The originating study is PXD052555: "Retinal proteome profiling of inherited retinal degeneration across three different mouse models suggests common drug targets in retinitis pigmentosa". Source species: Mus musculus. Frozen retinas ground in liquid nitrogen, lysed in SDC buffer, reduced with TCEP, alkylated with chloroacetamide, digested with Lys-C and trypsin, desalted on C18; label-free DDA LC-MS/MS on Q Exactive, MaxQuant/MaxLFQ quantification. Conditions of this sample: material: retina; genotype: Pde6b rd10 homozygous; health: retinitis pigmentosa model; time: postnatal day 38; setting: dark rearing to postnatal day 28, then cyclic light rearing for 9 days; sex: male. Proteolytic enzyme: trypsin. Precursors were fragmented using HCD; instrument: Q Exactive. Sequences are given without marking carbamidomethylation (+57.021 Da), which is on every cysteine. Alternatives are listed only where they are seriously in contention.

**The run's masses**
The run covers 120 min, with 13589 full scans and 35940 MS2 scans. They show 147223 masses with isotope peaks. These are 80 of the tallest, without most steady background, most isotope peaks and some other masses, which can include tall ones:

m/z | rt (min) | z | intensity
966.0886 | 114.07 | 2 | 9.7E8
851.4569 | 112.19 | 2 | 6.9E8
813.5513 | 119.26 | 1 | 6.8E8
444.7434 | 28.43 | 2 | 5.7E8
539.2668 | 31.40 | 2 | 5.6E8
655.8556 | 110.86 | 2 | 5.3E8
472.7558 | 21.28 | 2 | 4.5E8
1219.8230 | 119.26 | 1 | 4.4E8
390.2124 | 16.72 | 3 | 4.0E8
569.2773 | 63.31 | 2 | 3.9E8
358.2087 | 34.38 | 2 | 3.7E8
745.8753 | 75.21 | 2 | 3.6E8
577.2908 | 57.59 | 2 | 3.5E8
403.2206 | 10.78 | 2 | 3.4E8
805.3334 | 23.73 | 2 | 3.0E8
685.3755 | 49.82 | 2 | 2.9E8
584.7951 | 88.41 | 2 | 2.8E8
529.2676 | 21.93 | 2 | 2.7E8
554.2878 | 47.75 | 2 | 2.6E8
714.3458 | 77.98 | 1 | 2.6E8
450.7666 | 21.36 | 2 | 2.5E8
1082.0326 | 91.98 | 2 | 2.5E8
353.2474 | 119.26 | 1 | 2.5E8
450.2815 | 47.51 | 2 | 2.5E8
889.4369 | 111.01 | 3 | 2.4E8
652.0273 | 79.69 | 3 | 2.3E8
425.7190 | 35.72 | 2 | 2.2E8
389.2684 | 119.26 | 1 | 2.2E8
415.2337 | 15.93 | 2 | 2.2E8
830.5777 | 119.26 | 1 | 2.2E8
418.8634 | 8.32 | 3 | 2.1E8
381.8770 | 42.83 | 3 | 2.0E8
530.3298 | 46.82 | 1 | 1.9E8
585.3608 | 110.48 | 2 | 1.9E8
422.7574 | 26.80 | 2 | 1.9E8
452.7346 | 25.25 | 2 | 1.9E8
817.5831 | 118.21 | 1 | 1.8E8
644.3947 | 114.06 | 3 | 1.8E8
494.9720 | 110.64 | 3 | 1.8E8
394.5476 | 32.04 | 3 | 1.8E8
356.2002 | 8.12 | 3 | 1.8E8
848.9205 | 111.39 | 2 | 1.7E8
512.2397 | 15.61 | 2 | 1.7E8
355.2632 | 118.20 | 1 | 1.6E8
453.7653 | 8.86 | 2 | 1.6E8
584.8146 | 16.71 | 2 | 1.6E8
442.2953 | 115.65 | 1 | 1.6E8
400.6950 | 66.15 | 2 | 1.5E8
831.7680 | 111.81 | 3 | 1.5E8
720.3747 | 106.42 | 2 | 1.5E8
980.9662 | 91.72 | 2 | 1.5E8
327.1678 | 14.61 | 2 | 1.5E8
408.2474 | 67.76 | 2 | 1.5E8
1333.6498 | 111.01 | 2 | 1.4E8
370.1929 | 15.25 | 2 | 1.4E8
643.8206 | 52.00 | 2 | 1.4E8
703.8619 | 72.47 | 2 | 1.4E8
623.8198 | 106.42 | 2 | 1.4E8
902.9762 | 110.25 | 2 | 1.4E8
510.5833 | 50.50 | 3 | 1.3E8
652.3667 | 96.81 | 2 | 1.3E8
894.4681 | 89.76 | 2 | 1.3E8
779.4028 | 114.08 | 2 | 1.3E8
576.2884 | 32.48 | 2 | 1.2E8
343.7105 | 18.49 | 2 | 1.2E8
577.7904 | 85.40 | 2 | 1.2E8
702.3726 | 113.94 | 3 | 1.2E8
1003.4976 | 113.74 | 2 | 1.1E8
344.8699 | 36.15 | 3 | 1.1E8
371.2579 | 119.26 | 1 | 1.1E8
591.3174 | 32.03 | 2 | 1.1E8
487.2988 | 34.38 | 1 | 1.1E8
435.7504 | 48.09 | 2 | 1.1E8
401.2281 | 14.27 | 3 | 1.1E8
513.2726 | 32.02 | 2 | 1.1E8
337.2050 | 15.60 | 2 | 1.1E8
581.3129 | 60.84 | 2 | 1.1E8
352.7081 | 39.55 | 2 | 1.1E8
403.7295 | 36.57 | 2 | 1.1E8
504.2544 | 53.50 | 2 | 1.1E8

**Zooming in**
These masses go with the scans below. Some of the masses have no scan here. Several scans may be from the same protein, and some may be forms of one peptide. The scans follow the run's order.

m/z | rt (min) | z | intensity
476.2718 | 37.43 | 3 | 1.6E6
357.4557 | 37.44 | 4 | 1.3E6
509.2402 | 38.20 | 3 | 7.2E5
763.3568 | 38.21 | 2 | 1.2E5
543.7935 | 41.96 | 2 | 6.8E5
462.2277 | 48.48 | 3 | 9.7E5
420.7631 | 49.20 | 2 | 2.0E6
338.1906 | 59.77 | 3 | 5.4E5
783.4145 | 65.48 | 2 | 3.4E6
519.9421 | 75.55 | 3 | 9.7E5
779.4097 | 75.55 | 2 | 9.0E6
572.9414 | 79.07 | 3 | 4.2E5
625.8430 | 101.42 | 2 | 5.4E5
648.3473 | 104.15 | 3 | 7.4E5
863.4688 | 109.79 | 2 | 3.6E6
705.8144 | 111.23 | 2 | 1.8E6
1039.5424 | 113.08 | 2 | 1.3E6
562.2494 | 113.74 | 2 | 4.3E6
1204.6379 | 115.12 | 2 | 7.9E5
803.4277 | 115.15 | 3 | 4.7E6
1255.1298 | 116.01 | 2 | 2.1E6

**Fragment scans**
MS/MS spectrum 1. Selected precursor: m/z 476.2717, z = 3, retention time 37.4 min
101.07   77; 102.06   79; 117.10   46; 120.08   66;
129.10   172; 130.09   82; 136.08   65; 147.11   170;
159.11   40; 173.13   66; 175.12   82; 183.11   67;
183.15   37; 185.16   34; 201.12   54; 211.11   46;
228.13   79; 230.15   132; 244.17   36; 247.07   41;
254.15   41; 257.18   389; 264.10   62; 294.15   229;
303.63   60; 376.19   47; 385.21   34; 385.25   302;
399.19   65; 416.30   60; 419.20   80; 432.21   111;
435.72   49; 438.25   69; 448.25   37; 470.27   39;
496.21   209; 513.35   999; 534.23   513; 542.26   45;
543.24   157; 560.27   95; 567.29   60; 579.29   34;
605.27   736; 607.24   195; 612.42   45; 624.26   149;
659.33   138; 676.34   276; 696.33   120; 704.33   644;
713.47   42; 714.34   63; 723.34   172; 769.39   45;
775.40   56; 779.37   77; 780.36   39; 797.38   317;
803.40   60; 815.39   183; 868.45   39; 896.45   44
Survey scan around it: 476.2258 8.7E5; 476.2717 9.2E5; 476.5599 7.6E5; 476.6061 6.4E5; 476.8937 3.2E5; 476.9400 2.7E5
Potential peptides: {"EGIREETVPLRK": 0.90}
Source protein: Proteasome subunit beta type-1 (Psmb1, O09061)
Ions assigned: 102.06 -> a1, 129.10 -> y1-H2O, 130.09 -> y1-NH3, 147.11 -> y1, 257.18 -> y4++, 399.19 -> b7-H2O++, 416.30 -> y3, 438.25 -> b4-H2O, 470.27 -> p-H2O+++, 513.35 -> y4, 567.29 -> b5-H2O, 612.42 -> y5, 696.33 -> b6-H2O, 713.47 -> y6, 714.34 -> b6, 797.38 -> b7-H2O, 815.39 -> b7, 896.45 -> b8-H2O
Probably mixed in: RFDDAVVQSDM(ox)K (3+), giving 294.15 -> y2, 419.20 -> b3, 496.21 -> y4, 534.23 -> b4, 605.27 -> b5, 624.26 -> y5, 704.33 -> b6, 723.34 -> y6, 803.40 -> b7

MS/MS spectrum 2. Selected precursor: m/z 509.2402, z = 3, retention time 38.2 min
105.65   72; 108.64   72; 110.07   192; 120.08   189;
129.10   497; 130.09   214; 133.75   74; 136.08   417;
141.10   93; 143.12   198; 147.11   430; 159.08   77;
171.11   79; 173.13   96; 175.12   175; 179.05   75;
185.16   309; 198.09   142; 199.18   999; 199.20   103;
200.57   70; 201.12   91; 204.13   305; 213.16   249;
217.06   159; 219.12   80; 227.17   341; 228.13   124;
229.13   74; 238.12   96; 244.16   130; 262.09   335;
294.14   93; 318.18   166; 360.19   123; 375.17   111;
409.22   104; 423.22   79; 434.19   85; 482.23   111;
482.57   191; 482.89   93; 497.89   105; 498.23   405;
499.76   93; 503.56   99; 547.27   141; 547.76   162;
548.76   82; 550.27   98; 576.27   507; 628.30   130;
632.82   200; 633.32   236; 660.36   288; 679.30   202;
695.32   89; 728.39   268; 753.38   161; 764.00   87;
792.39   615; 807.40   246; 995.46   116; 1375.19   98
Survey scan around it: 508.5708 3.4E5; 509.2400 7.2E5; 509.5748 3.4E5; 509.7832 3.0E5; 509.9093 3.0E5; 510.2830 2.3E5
Potential peptides: {"M(ox)NLGVGAYRDDNGK": 0.99}
Source protein: Aspartate aminotransferase, mitochondrial (Got2, P05202)
Ions assigned: 129.10 -> y1-H2O, 130.09 -> y1-NH3, 136.08 -> imm(Y), 147.11 -> y1, 198.09 -> b2-CH4SO, 204.13 -> y2, 228.13 -> int. VGA, 262.09 -> b2, 318.18 -> y3, 375.17 -> b3, 498.23 -> y9++, 503.56 -> p-NH3+++, 547.76 -> y10++, 576.27 -> y11++, 632.82 -> y12++, 633.32 -> y12++ isotope, 995.46 -> y9

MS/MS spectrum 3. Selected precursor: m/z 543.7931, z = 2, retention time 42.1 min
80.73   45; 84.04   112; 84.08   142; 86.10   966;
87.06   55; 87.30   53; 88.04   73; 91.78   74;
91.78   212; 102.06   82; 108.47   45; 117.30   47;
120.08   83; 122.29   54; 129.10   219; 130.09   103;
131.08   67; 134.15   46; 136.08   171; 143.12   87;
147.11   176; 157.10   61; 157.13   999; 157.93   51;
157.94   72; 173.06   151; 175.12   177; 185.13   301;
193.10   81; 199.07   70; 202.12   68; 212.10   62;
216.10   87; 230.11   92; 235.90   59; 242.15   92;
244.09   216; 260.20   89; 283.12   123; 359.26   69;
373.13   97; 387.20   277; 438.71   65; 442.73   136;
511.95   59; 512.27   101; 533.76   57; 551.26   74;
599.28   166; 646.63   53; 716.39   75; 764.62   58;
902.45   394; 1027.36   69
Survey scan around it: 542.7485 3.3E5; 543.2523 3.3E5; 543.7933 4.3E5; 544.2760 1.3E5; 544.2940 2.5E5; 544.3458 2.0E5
Potential peptides: {"ALGENNEVLK": 0.99}
Source protein: Aspartate aminotransferase, mitochondrial (Got2, P05202)
Ions assigned: 84.04 -> imm(E-H2O), 84.08 -> imm(K-NH3), 86.10 -> imm(L/I), 87.06 -> imm(N), 102.06 -> imm(E), 129.10 -> y1-H2O, 130.09 -> y1-NH3, 147.11 -> y1, 157.13 -> a2, 185.13 -> b2, 216.10 -> int. EN-CO, 242.15 -> b3, 244.09 -> int. EN, 260.20 -> y2, 359.26 -> y3, 442.73 -> y8-H2O++, 599.28 -> b6, 716.39 -> y6, 902.45 -> y8

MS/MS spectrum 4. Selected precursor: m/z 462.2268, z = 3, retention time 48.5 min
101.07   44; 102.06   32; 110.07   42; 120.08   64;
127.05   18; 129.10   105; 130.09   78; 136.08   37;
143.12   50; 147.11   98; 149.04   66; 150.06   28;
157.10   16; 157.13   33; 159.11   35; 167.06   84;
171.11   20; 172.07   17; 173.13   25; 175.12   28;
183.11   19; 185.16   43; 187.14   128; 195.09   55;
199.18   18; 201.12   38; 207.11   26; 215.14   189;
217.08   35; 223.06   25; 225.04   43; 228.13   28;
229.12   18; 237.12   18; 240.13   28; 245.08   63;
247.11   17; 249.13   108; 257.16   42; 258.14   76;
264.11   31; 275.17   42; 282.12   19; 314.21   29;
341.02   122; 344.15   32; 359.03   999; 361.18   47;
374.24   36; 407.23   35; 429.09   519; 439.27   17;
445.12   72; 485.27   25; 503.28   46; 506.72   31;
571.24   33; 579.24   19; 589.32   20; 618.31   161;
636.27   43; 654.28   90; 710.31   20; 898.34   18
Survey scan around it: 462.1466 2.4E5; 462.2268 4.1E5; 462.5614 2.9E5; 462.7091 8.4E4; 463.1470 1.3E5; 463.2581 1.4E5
Potential peptides: {"GHSLSDGLDEVQK": 0.99}
Source protein: Metaxin-2 (Mtx2, O88441)
Ions assigned: 101.07 -> imm(Q), 102.06 -> imm(E), 110.07 -> imm(H), 129.10 -> y1-H2O, 130.09 -> y1-NH3, 147.11 -> y1, 195.09 -> b2, 257.16 -> y2-H2O, 258.14 -> y2-NH3, 264.11 -> b3-H2O, 275.17 -> y2, 282.12 -> b3, 374.24 -> y3, 485.27 -> y4-H2O, 503.28 -> y4, 579.24 -> b6-H2O, 618.31 -> y5, 636.27 -> b7-H2O, 654.28 -> b7

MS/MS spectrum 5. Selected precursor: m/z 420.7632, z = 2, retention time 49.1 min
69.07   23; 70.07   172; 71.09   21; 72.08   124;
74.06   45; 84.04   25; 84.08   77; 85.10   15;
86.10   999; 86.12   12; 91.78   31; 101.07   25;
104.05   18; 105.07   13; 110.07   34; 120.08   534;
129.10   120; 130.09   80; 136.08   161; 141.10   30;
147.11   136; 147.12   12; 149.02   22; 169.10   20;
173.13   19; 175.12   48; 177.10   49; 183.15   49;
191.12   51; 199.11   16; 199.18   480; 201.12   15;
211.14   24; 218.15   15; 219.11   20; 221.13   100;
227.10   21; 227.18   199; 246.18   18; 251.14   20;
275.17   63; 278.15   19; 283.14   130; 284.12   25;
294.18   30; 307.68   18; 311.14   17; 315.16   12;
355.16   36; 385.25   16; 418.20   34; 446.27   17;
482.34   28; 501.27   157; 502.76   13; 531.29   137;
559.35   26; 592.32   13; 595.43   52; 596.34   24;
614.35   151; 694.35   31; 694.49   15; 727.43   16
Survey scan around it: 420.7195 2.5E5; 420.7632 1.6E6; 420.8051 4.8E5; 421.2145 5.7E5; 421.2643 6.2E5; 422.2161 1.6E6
Potential peptides: {"IILPEGAK": 0.99}
Source protein: Dolichyl-diphosphooligosaccharide--protein glycosyltransferase subunit 1 (Rpn1, Q91YQ5)
Ions assigned: 70.07 -> imm(P), 84.04 -> imm(E-H2O), 84.08 -> imm(K-NH3), 86.10 -> imm(L/I), 129.10 -> y1-H2O, 130.09 -> y1-NH3, 147.11 -> y1, 183.15 -> int. LP-CO, 199.11 -> int. PE-CO, 199.18 -> a2, 201.12 -> y2-NH3, 211.14 -> int. LP, 218.15 -> y2, 227.10 -> int. PE, 227.18 -> b2, 251.14 -> y5++, 275.17 -> y3, 284.12 -> int. PEG, 307.68 -> y6++, 355.16 -> int. PEGA, 501.27 -> y5, 596.34 -> y6-H2O, 614.35 -> y6, 727.43 -> y7

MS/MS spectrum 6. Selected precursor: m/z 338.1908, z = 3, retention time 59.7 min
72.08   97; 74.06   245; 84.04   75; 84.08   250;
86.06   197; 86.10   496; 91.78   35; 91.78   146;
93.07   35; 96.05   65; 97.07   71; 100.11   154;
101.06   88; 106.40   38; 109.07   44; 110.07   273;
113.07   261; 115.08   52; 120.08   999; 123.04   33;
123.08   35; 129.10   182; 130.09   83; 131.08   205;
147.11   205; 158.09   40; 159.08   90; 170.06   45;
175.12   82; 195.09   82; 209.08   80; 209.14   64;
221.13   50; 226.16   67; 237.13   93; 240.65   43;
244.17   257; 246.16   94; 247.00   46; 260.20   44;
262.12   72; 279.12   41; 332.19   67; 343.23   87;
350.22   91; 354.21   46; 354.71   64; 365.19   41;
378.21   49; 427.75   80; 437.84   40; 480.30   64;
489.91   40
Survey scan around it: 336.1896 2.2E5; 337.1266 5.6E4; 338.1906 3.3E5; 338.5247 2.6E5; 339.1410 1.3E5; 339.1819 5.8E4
Potential peptides: {"GTFNIHVPK": 0.99}
Source protein: Embigin (Emb, P21995)
Ions assigned: 72.08 -> imm(V), 74.06 -> y1++, 84.08 -> imm(K-NH3), 86.10 -> imm(L/I), 110.07 -> imm(H), 120.08 -> imm(F), 129.10 -> y1-H2O, 130.09 -> y1-NH3, 131.08 -> a2, 147.11 -> y1, 159.08 -> b2, 209.14 -> int. HV-CO, 226.16 -> y2-H2O, 237.13 -> int. HV, 240.65 -> y4++, 244.17 -> y2, 262.12 -> int. FN, 332.19 -> p-H2O+++, 343.23 -> y3, 350.22 -> int. IHV, 354.21 -> y6++, 365.19 -> int. NIH, 427.75 -> y7++, 480.30 -> y4

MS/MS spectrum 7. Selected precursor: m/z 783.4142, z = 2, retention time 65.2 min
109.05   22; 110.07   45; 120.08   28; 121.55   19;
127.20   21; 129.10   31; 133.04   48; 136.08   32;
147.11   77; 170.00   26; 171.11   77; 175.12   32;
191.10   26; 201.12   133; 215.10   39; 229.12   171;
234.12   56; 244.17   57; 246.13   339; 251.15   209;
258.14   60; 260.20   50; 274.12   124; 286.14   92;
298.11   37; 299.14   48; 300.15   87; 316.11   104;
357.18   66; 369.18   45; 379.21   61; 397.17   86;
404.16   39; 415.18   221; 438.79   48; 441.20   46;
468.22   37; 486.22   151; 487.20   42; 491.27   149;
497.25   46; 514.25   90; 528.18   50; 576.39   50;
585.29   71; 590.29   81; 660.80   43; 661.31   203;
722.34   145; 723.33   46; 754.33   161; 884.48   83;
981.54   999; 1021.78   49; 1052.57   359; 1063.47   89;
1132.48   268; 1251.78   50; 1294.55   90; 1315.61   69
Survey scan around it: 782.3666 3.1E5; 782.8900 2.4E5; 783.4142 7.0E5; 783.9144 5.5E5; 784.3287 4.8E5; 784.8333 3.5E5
Potential peptides: {"VEADVAPPQVQGDLK": 0.99}
Source protein: AHNAK nucleoprotein 2 (Ahnak2, A0A7N9VR94)
Ions assigned: 129.10 -> y1-H2O, 147.11 -> y1, 171.11 -> int. VA, 201.12 -> a2, 215.10 -> int. DV, 229.12 -> b2, 260.20 -> y2, 286.14 -> int. ADV, 300.15 -> b3, 316.11 -> int. EAD, 357.18 -> int. ADVA, 397.17 -> b4-H2O, 415.18 -> b4, 491.27 -> y9++, 514.25 -> b5, 585.29 -> b6, 884.48 -> y8, 981.54 -> y9, 1052.57 -> y10

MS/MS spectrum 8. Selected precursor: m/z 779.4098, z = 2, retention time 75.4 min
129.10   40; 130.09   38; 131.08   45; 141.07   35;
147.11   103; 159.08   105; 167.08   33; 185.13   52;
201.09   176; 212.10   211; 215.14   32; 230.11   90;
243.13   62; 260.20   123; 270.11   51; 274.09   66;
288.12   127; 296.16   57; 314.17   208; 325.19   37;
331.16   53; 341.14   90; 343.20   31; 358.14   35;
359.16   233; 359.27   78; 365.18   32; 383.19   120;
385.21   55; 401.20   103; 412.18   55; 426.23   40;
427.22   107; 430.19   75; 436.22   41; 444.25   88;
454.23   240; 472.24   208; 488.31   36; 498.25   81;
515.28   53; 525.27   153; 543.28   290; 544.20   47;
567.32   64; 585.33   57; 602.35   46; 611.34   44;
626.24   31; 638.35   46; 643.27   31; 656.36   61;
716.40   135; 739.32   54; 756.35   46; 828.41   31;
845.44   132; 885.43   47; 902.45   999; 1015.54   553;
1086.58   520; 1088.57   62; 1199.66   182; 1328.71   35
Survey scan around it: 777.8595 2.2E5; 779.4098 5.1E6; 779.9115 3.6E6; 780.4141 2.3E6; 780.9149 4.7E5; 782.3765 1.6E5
Against scan 3, this peptide measures about 471.23 Da heavier. The peaks in common include scan 3's y1, y2, y3, y6 and y8. Moved by the same mass: that scan's b2 to 656.36 (b7 here).
Potential peptides: {"ASAELALGENNEVLK": 0.99}
Source protein: Aspartate aminotransferase, mitochondrial (Got2, P05202)
Ions assigned: 129.10 -> y1-H2O, 130.09 -> y1-NH3, 131.08 -> a2, 141.07 -> b2-H2O, 147.11 -> y1, 159.08 -> b2, 185.13 -> int. LA, 201.09 -> int. AE, 212.10 -> b3-H2O, 215.14 -> int. EL-CO, 230.11 -> b3, 243.13 -> int. EL, 260.20 -> y2, 270.11 -> int. SAE-H2O, 288.12 -> int. SAE, 296.16 -> int. AEL-H2O, 314.17 -> int. AEL, 331.16 -> a4, 341.14 -> b4-H2O, 358.14 -> int. ENN, 359.16 -> b4, 359.27 -> y3, 385.21 -> int. AELA, 401.20 -> int. SAEL, 444.25 -> a5, 454.23 -> b5-H2O, 472.24 -> b5, 488.31 -> y4, 515.28 -> a6, 525.27 -> b6-H2O, 543.28 -> b6, 585.33 -> y5-NH3, 602.35 -> y5, 638.35 -> b7-H2O, 656.36 -> b7, 716.40 -> y6, 828.41 -> y7-NH3, 845.44 -> y7, 885.43 -> y8-NH3, 902.45 -> y8, 1015.54 -> y9, 1086.58 -> y10, 1199.66 -> y11, 1328.71 -> y12

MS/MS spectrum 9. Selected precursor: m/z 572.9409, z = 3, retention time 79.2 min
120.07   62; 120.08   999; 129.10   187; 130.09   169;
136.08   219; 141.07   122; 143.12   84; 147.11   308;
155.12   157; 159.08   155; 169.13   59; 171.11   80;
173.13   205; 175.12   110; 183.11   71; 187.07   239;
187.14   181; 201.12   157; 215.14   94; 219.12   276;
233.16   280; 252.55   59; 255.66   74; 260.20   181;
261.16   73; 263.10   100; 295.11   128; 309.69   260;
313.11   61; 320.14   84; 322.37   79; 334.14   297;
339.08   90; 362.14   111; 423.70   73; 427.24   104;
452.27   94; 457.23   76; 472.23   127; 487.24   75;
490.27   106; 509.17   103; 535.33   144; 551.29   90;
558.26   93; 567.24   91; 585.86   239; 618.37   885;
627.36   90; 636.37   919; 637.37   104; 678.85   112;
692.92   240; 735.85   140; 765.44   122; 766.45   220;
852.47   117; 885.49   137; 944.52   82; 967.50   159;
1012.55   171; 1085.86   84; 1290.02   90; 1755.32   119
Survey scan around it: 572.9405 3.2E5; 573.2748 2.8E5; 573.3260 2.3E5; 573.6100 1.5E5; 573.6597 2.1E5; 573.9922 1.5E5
Potential peptides: {"M(ox)VDM(ox)LQDSFPARFK": 0.99}
Source protein: Retinaldehyde-binding protein 1 (Rlbp1, Q9Z275)
Ions assigned: 120.08 -> imm(F), 129.10 -> y1-H2O, 130.09 -> y1-NH3, 147.11 -> y1, 183.11 -> b2-CH4SO, 219.12 -> a2, 261.16 -> y4++, 309.69 -> y5++, 334.14 -> a3, 362.14 -> b3, 509.17 -> b4, 558.26 -> b5-CH4SO, 618.37 -> y5, 735.85 -> y12++, 765.44 -> y6, 852.47 -> y7, 967.50 -> y8

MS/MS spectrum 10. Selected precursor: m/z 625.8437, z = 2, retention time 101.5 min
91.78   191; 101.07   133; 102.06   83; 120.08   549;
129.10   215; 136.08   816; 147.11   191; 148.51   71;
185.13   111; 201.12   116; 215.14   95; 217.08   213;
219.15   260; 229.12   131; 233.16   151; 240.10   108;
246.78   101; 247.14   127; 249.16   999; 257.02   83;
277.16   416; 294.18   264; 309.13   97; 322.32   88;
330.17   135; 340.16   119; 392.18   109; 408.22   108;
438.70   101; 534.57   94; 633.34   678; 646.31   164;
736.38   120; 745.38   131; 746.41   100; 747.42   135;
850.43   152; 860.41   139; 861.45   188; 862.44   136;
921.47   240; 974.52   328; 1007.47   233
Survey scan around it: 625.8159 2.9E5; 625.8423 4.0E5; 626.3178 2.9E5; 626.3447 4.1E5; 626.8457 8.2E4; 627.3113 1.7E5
Potential peptides: {"IYLDLPQNFK": 0.99}
Source protein: E3 ubiquitin-protein ligase RNF14 (Rnf14, Q9JI90)
Ions assigned: 101.07 -> imm(Q), 120.08 -> imm(F), 129.10 -> y1-H2O, 136.08 -> imm(Y), 147.11 -> y1, 201.12 -> int. LD-CO, 229.12 -> int. LD, 249.16 -> a2, 277.16 -> b2, 294.18 -> y2, 340.16 -> int. PQN, 392.18 -> int. YLD, 408.22 -> y3, 633.34 -> y5, 746.41 -> y6, 861.45 -> y7, 974.52 -> y8
Probably mixed in: TDIANLAEEFK (2+), giving 217.08 -> b2, 330.17 -> b3, 736.38 -> y6, 850.43 -> y7, 921.47 -> y8

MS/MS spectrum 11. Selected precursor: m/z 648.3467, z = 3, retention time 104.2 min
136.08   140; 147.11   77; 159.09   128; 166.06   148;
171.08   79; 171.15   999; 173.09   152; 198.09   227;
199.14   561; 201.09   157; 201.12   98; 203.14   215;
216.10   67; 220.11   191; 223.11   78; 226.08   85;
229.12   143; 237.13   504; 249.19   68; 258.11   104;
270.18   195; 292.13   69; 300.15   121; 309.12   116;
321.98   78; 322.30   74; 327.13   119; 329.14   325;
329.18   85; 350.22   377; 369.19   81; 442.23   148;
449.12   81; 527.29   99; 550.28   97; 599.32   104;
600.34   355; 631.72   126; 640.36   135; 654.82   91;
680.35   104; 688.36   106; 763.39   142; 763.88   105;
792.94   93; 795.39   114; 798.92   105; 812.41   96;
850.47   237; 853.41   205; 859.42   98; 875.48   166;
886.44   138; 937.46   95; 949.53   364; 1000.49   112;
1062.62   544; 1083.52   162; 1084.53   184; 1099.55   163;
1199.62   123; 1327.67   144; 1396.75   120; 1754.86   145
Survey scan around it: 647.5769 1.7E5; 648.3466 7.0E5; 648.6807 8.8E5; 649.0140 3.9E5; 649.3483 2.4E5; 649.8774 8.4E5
Potential peptides: {"VVAEQLFGPRAEVENTAL": 0.90}
Source protein: Retinaldehyde-binding protein 1 (Rlbp1, Q9Z275)
Ions assigned: 171.15 -> a2, 199.14 -> b2, 203.14 -> y2, 270.18 -> b3, 300.15 -> int. VAE, 329.14 -> int. AEQ, 442.23 -> int. AEQL, 527.29 -> b5, 550.28 -> y10++, 640.36 -> b6, 763.39 -> b14++, 1099.55 -> y10, 1396.75 -> b13

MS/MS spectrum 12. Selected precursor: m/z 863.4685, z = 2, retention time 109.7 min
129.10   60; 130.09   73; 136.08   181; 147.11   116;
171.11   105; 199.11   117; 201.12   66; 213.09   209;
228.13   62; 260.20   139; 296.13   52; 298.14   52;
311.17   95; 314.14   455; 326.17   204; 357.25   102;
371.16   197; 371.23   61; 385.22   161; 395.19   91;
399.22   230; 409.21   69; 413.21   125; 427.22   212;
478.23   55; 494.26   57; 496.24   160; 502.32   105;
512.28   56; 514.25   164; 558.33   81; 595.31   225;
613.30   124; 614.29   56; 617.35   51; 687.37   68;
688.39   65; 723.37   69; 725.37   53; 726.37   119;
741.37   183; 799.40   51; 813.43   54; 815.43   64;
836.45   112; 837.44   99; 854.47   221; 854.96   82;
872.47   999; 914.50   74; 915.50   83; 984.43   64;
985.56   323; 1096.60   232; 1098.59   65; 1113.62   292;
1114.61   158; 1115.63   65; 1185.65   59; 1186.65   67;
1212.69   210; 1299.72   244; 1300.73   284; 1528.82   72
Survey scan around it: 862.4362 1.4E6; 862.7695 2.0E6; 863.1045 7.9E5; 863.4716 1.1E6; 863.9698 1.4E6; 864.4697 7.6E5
Potential peptides: {"TPDLSVQLPSADLELK": 0.99}
Source protein: AHNAK nucleoprotein 2 (Ahnak2, A0A7N9VR94)
Ions assigned: 129.10 -> y1-H2O, 130.09 -> y1-NH3, 147.11 -> y1, 171.11 -> a2, 199.11 -> b2, 201.12 -> int. LS, 213.09 -> int. PD, 228.13 -> int. VQ, 260.20 -> y2, 296.13 -> b3-H2O, 314.14 -> b3, 326.17 -> int. PDL, 371.16 -> int. PSAD, 371.23 -> y3-H2O, 399.22 -> a4, 409.21 -> b4-H2O, 427.22 -> b4, 496.24 -> b5-H2O, 502.32 -> y4, 512.28 -> int. PDLSV, 514.25 -> b5, 595.31 -> b6-H2O, 617.35 -> y5, 688.39 -> y6, 723.37 -> b7-H2O, 741.37 -> b7, 836.45 -> b8-H2O, 837.44 -> b8-NH3, 854.47 -> b8, 854.96 -> p-NH3++, 872.47 -> y8, 985.56 -> y9, 1096.60 -> y10-NH3, 1113.62 -> y10, 1212.69 -> y11, 1299.72 -> y12, 1300.73 -> y12 isotope
Probably mixed in: AGGAGVPAFYTSTGYGTLVQEGGSPIK (3+), giving 357.25 -> y3, 413.21 -> b6, 558.33 -> y6, 687.37 -> y7, 914.50 -> y9, 1185.65 -> y12

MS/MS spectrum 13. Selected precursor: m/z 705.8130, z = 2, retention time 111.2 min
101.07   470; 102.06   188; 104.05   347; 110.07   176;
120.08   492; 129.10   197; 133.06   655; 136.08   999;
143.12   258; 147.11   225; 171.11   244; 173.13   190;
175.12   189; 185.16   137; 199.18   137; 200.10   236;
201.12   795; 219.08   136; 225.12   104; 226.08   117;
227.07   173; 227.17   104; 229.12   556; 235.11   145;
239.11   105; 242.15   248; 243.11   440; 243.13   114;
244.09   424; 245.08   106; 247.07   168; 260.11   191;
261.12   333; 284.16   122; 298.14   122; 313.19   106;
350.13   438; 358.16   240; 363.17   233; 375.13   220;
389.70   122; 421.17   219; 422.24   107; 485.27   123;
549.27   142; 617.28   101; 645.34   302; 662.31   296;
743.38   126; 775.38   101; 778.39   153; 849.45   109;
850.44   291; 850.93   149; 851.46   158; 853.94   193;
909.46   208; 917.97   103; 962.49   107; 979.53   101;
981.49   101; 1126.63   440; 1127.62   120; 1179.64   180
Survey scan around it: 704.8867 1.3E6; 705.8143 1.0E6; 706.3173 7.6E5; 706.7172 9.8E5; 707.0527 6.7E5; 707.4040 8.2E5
Potential peptides: {"ADYAQLLEDMQN": 0.99}
Source protein: V-type proton ATPase catalytic subunit A (Atp6v1a, P50516)
Ions assigned: 101.07 -> imm(Q), 102.06 -> imm(E), 104.05 -> imm(M), 133.06 -> y1, 136.08 -> imm(Y), 243.11 -> y2-H2O, 244.09 -> y2-NH3, 261.12 -> y2, 313.19 -> int. AQL, 350.13 -> b3, 358.16 -> int. LED, 363.17 -> int. YAQ, 375.13 -> y3-NH3, 421.17 -> b4, 662.31 -> b6

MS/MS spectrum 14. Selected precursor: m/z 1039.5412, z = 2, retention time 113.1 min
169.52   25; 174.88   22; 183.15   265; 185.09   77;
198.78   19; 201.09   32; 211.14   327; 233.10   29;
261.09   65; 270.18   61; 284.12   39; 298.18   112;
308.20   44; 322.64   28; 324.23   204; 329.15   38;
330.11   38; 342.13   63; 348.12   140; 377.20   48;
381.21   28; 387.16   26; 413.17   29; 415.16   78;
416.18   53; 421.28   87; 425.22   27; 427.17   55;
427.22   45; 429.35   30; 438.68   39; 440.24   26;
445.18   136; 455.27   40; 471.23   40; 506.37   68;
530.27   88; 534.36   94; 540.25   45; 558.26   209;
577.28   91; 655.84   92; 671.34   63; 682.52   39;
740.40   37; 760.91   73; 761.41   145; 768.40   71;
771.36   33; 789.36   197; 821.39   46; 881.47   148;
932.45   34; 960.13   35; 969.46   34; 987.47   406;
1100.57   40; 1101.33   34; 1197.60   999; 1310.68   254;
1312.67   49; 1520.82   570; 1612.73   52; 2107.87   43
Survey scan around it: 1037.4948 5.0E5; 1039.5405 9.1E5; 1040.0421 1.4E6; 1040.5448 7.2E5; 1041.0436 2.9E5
Potential peptides: {"MESPIPILPLPTPDAETEK": 0.99}
Source protein: Septin-5 (Septin5, Q9Z2Q6)
Ions assigned: 183.15 -> int. PI-CO, 185.09 -> int. SP, 201.09 -> int. AE, 211.14 -> int. PI, 233.10 -> a2, 261.09 -> b2, 284.12 -> int. PDA, 298.18 -> int. SPI, 308.20 -> int. PIP, 324.23 -> int. IPI, 330.11 -> b3-H2O, 348.12 -> b3, 377.20 -> y3, 413.17 -> int. PDAE, 421.28 -> int. PIPI, 427.17 -> b4-H2O, 427.22 -> int. ESPI, 445.18 -> b4, 530.27 -> a5, 534.36 -> int. PIPIL, 540.25 -> b5-H2O, 558.26 -> b5, 577.28 -> y5, 655.84 -> y12++, 740.40 -> a7, 760.91 -> y14++, 768.40 -> b7, 789.36 -> y7, 881.47 -> b8, 969.46 -> y9-H2O, 987.47 -> y9, 1197.60 -> y11, 1310.68 -> y12, 1520.82 -> y14

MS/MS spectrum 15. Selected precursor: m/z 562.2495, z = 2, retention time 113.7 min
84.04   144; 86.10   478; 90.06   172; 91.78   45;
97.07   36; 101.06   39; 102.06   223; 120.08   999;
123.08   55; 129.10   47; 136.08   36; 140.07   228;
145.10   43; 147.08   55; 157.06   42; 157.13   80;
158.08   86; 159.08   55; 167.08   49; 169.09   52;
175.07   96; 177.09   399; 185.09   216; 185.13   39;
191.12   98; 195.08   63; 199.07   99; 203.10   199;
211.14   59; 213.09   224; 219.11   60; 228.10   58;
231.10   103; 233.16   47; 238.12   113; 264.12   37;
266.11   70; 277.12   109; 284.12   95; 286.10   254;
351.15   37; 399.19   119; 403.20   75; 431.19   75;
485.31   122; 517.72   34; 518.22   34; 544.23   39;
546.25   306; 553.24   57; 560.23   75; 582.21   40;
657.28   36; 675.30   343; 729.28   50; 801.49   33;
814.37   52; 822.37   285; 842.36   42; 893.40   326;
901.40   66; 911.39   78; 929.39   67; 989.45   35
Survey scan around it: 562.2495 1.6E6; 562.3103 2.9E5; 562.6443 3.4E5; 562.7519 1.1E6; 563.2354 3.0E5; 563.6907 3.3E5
Potential peptides: unassigned

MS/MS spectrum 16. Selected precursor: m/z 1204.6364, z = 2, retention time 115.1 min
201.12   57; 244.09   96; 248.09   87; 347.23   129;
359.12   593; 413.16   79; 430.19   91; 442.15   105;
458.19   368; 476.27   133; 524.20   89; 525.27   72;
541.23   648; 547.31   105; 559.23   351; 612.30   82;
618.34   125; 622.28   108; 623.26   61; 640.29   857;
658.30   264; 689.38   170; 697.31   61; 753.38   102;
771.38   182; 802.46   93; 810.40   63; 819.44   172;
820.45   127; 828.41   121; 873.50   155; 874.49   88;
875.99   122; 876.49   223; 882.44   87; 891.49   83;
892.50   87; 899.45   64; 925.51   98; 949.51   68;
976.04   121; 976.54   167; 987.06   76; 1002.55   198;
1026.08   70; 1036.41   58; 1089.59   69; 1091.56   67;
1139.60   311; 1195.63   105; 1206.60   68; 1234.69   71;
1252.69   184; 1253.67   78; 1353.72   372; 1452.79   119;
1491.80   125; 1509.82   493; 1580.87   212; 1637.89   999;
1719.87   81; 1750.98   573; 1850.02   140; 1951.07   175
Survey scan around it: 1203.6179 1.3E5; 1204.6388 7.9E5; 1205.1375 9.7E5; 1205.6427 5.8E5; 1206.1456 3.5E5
Potential peptides: {"DDQVTVIGAGVTLHEALAAAESLK": 0.99}
Source protein: Transketolase (Tkt, P40142)
Ions assigned: 201.12 -> int. VT, 244.09 -> int. DQ, 347.23 -> y3, 359.12 -> b3, 430.19 -> a4, 458.19 -> b4, 476.27 -> y4, 541.23 -> b5-H2O, 547.31 -> y5, 559.23 -> b5, 618.34 -> y6, 640.29 -> b6-H2O, 658.30 -> b6, 689.38 -> y7, 753.38 -> b7-H2O, 771.38 -> b7, 802.46 -> y8, 810.40 -> b8-H2O, 819.44 -> y17++, 828.41 -> b8, 873.50 -> y9, 875.99 -> y18++, 876.49 -> y18++ isotope, 899.45 -> b9, 925.51 -> y19++, 976.04 -> y20++, 976.54 -> y20++ isotope, 1002.55 -> y10, 1089.59 -> y22++, 1139.60 -> y11, 1195.63 -> p-H2O++, 1234.69 -> y12-H2O, 1252.69 -> y12, 1353.72 -> y13, 1452.79 -> y14, 1491.80 -> y15-H2O, 1509.82 -> y15, 1580.87 -> y16, 1637.89 -> y17, 1719.87 -> b17, 1750.98 -> y18, 1850.02 -> y19, 1951.07 -> y20

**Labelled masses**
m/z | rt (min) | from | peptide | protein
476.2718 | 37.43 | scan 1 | EGIREETVPLRK | Psmb1
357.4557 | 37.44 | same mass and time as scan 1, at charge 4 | EGIREETVPLRK | Psmb1
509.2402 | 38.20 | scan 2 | M(ox)NLGVGAYRDDNGK | Got2
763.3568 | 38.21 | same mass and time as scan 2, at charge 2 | M(ox)NLGVGAYRDDNGK | Got2
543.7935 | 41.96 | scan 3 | ALGENNEVLK | Got2
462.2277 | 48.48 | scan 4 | GHSLSDGLDEVQK | Mtx2
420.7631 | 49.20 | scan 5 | IILPEGAK | Rpn1
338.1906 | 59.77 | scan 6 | GTFNIHVPK | Emb
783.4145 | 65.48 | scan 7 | VEADVAPPQVQGDLK | Ahnak2
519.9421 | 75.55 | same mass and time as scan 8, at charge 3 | ASAELALGENNEVLK | Got2
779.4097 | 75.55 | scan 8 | ASAELALGENNEVLK | Got2
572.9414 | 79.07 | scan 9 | M(ox)VDM(ox)LQDSFPARFK | Rlbp1
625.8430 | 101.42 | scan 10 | IYLDLPQNFK | Rnf14
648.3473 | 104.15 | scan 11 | VVAEQLFGPRAEVENTAL | Rlbp1
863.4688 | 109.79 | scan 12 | TPDLSVQLPSADLELK | Ahnak2
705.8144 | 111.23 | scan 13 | ADYAQLLEDMQN | Atp6v1a
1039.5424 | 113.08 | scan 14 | MESPIPILPLPTPDAETEK | Septin5
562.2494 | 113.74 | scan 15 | unknown | -
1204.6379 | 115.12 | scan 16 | DDQVTVIGAGVTLHEALAAAESLK | Tkt
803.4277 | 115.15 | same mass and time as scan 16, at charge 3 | DDQVTVIGAGVTLHEALAAAESLK | Tkt
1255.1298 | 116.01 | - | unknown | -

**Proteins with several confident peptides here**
- Scans 2, 3 and 8: 3 peptides of Aspartate aminotransferase, mitochondrial (Got2, P05202). These scans cover residues 60-73 and 108-122 of its 430 residues.
- Scans 7 and 12: 2 peptides of AHNAK nucleoprotein 2 (Ahnak2, A0A7N9VR94). These scans cover residues 525-555 of its 3501 residues.
- Scans 9 and 11: 2 peptides of Retinaldehyde-binding protein 1 (Rlbp1, Q9Z275). These scans cover residues 223-236 and 300-317 of its 317 residues.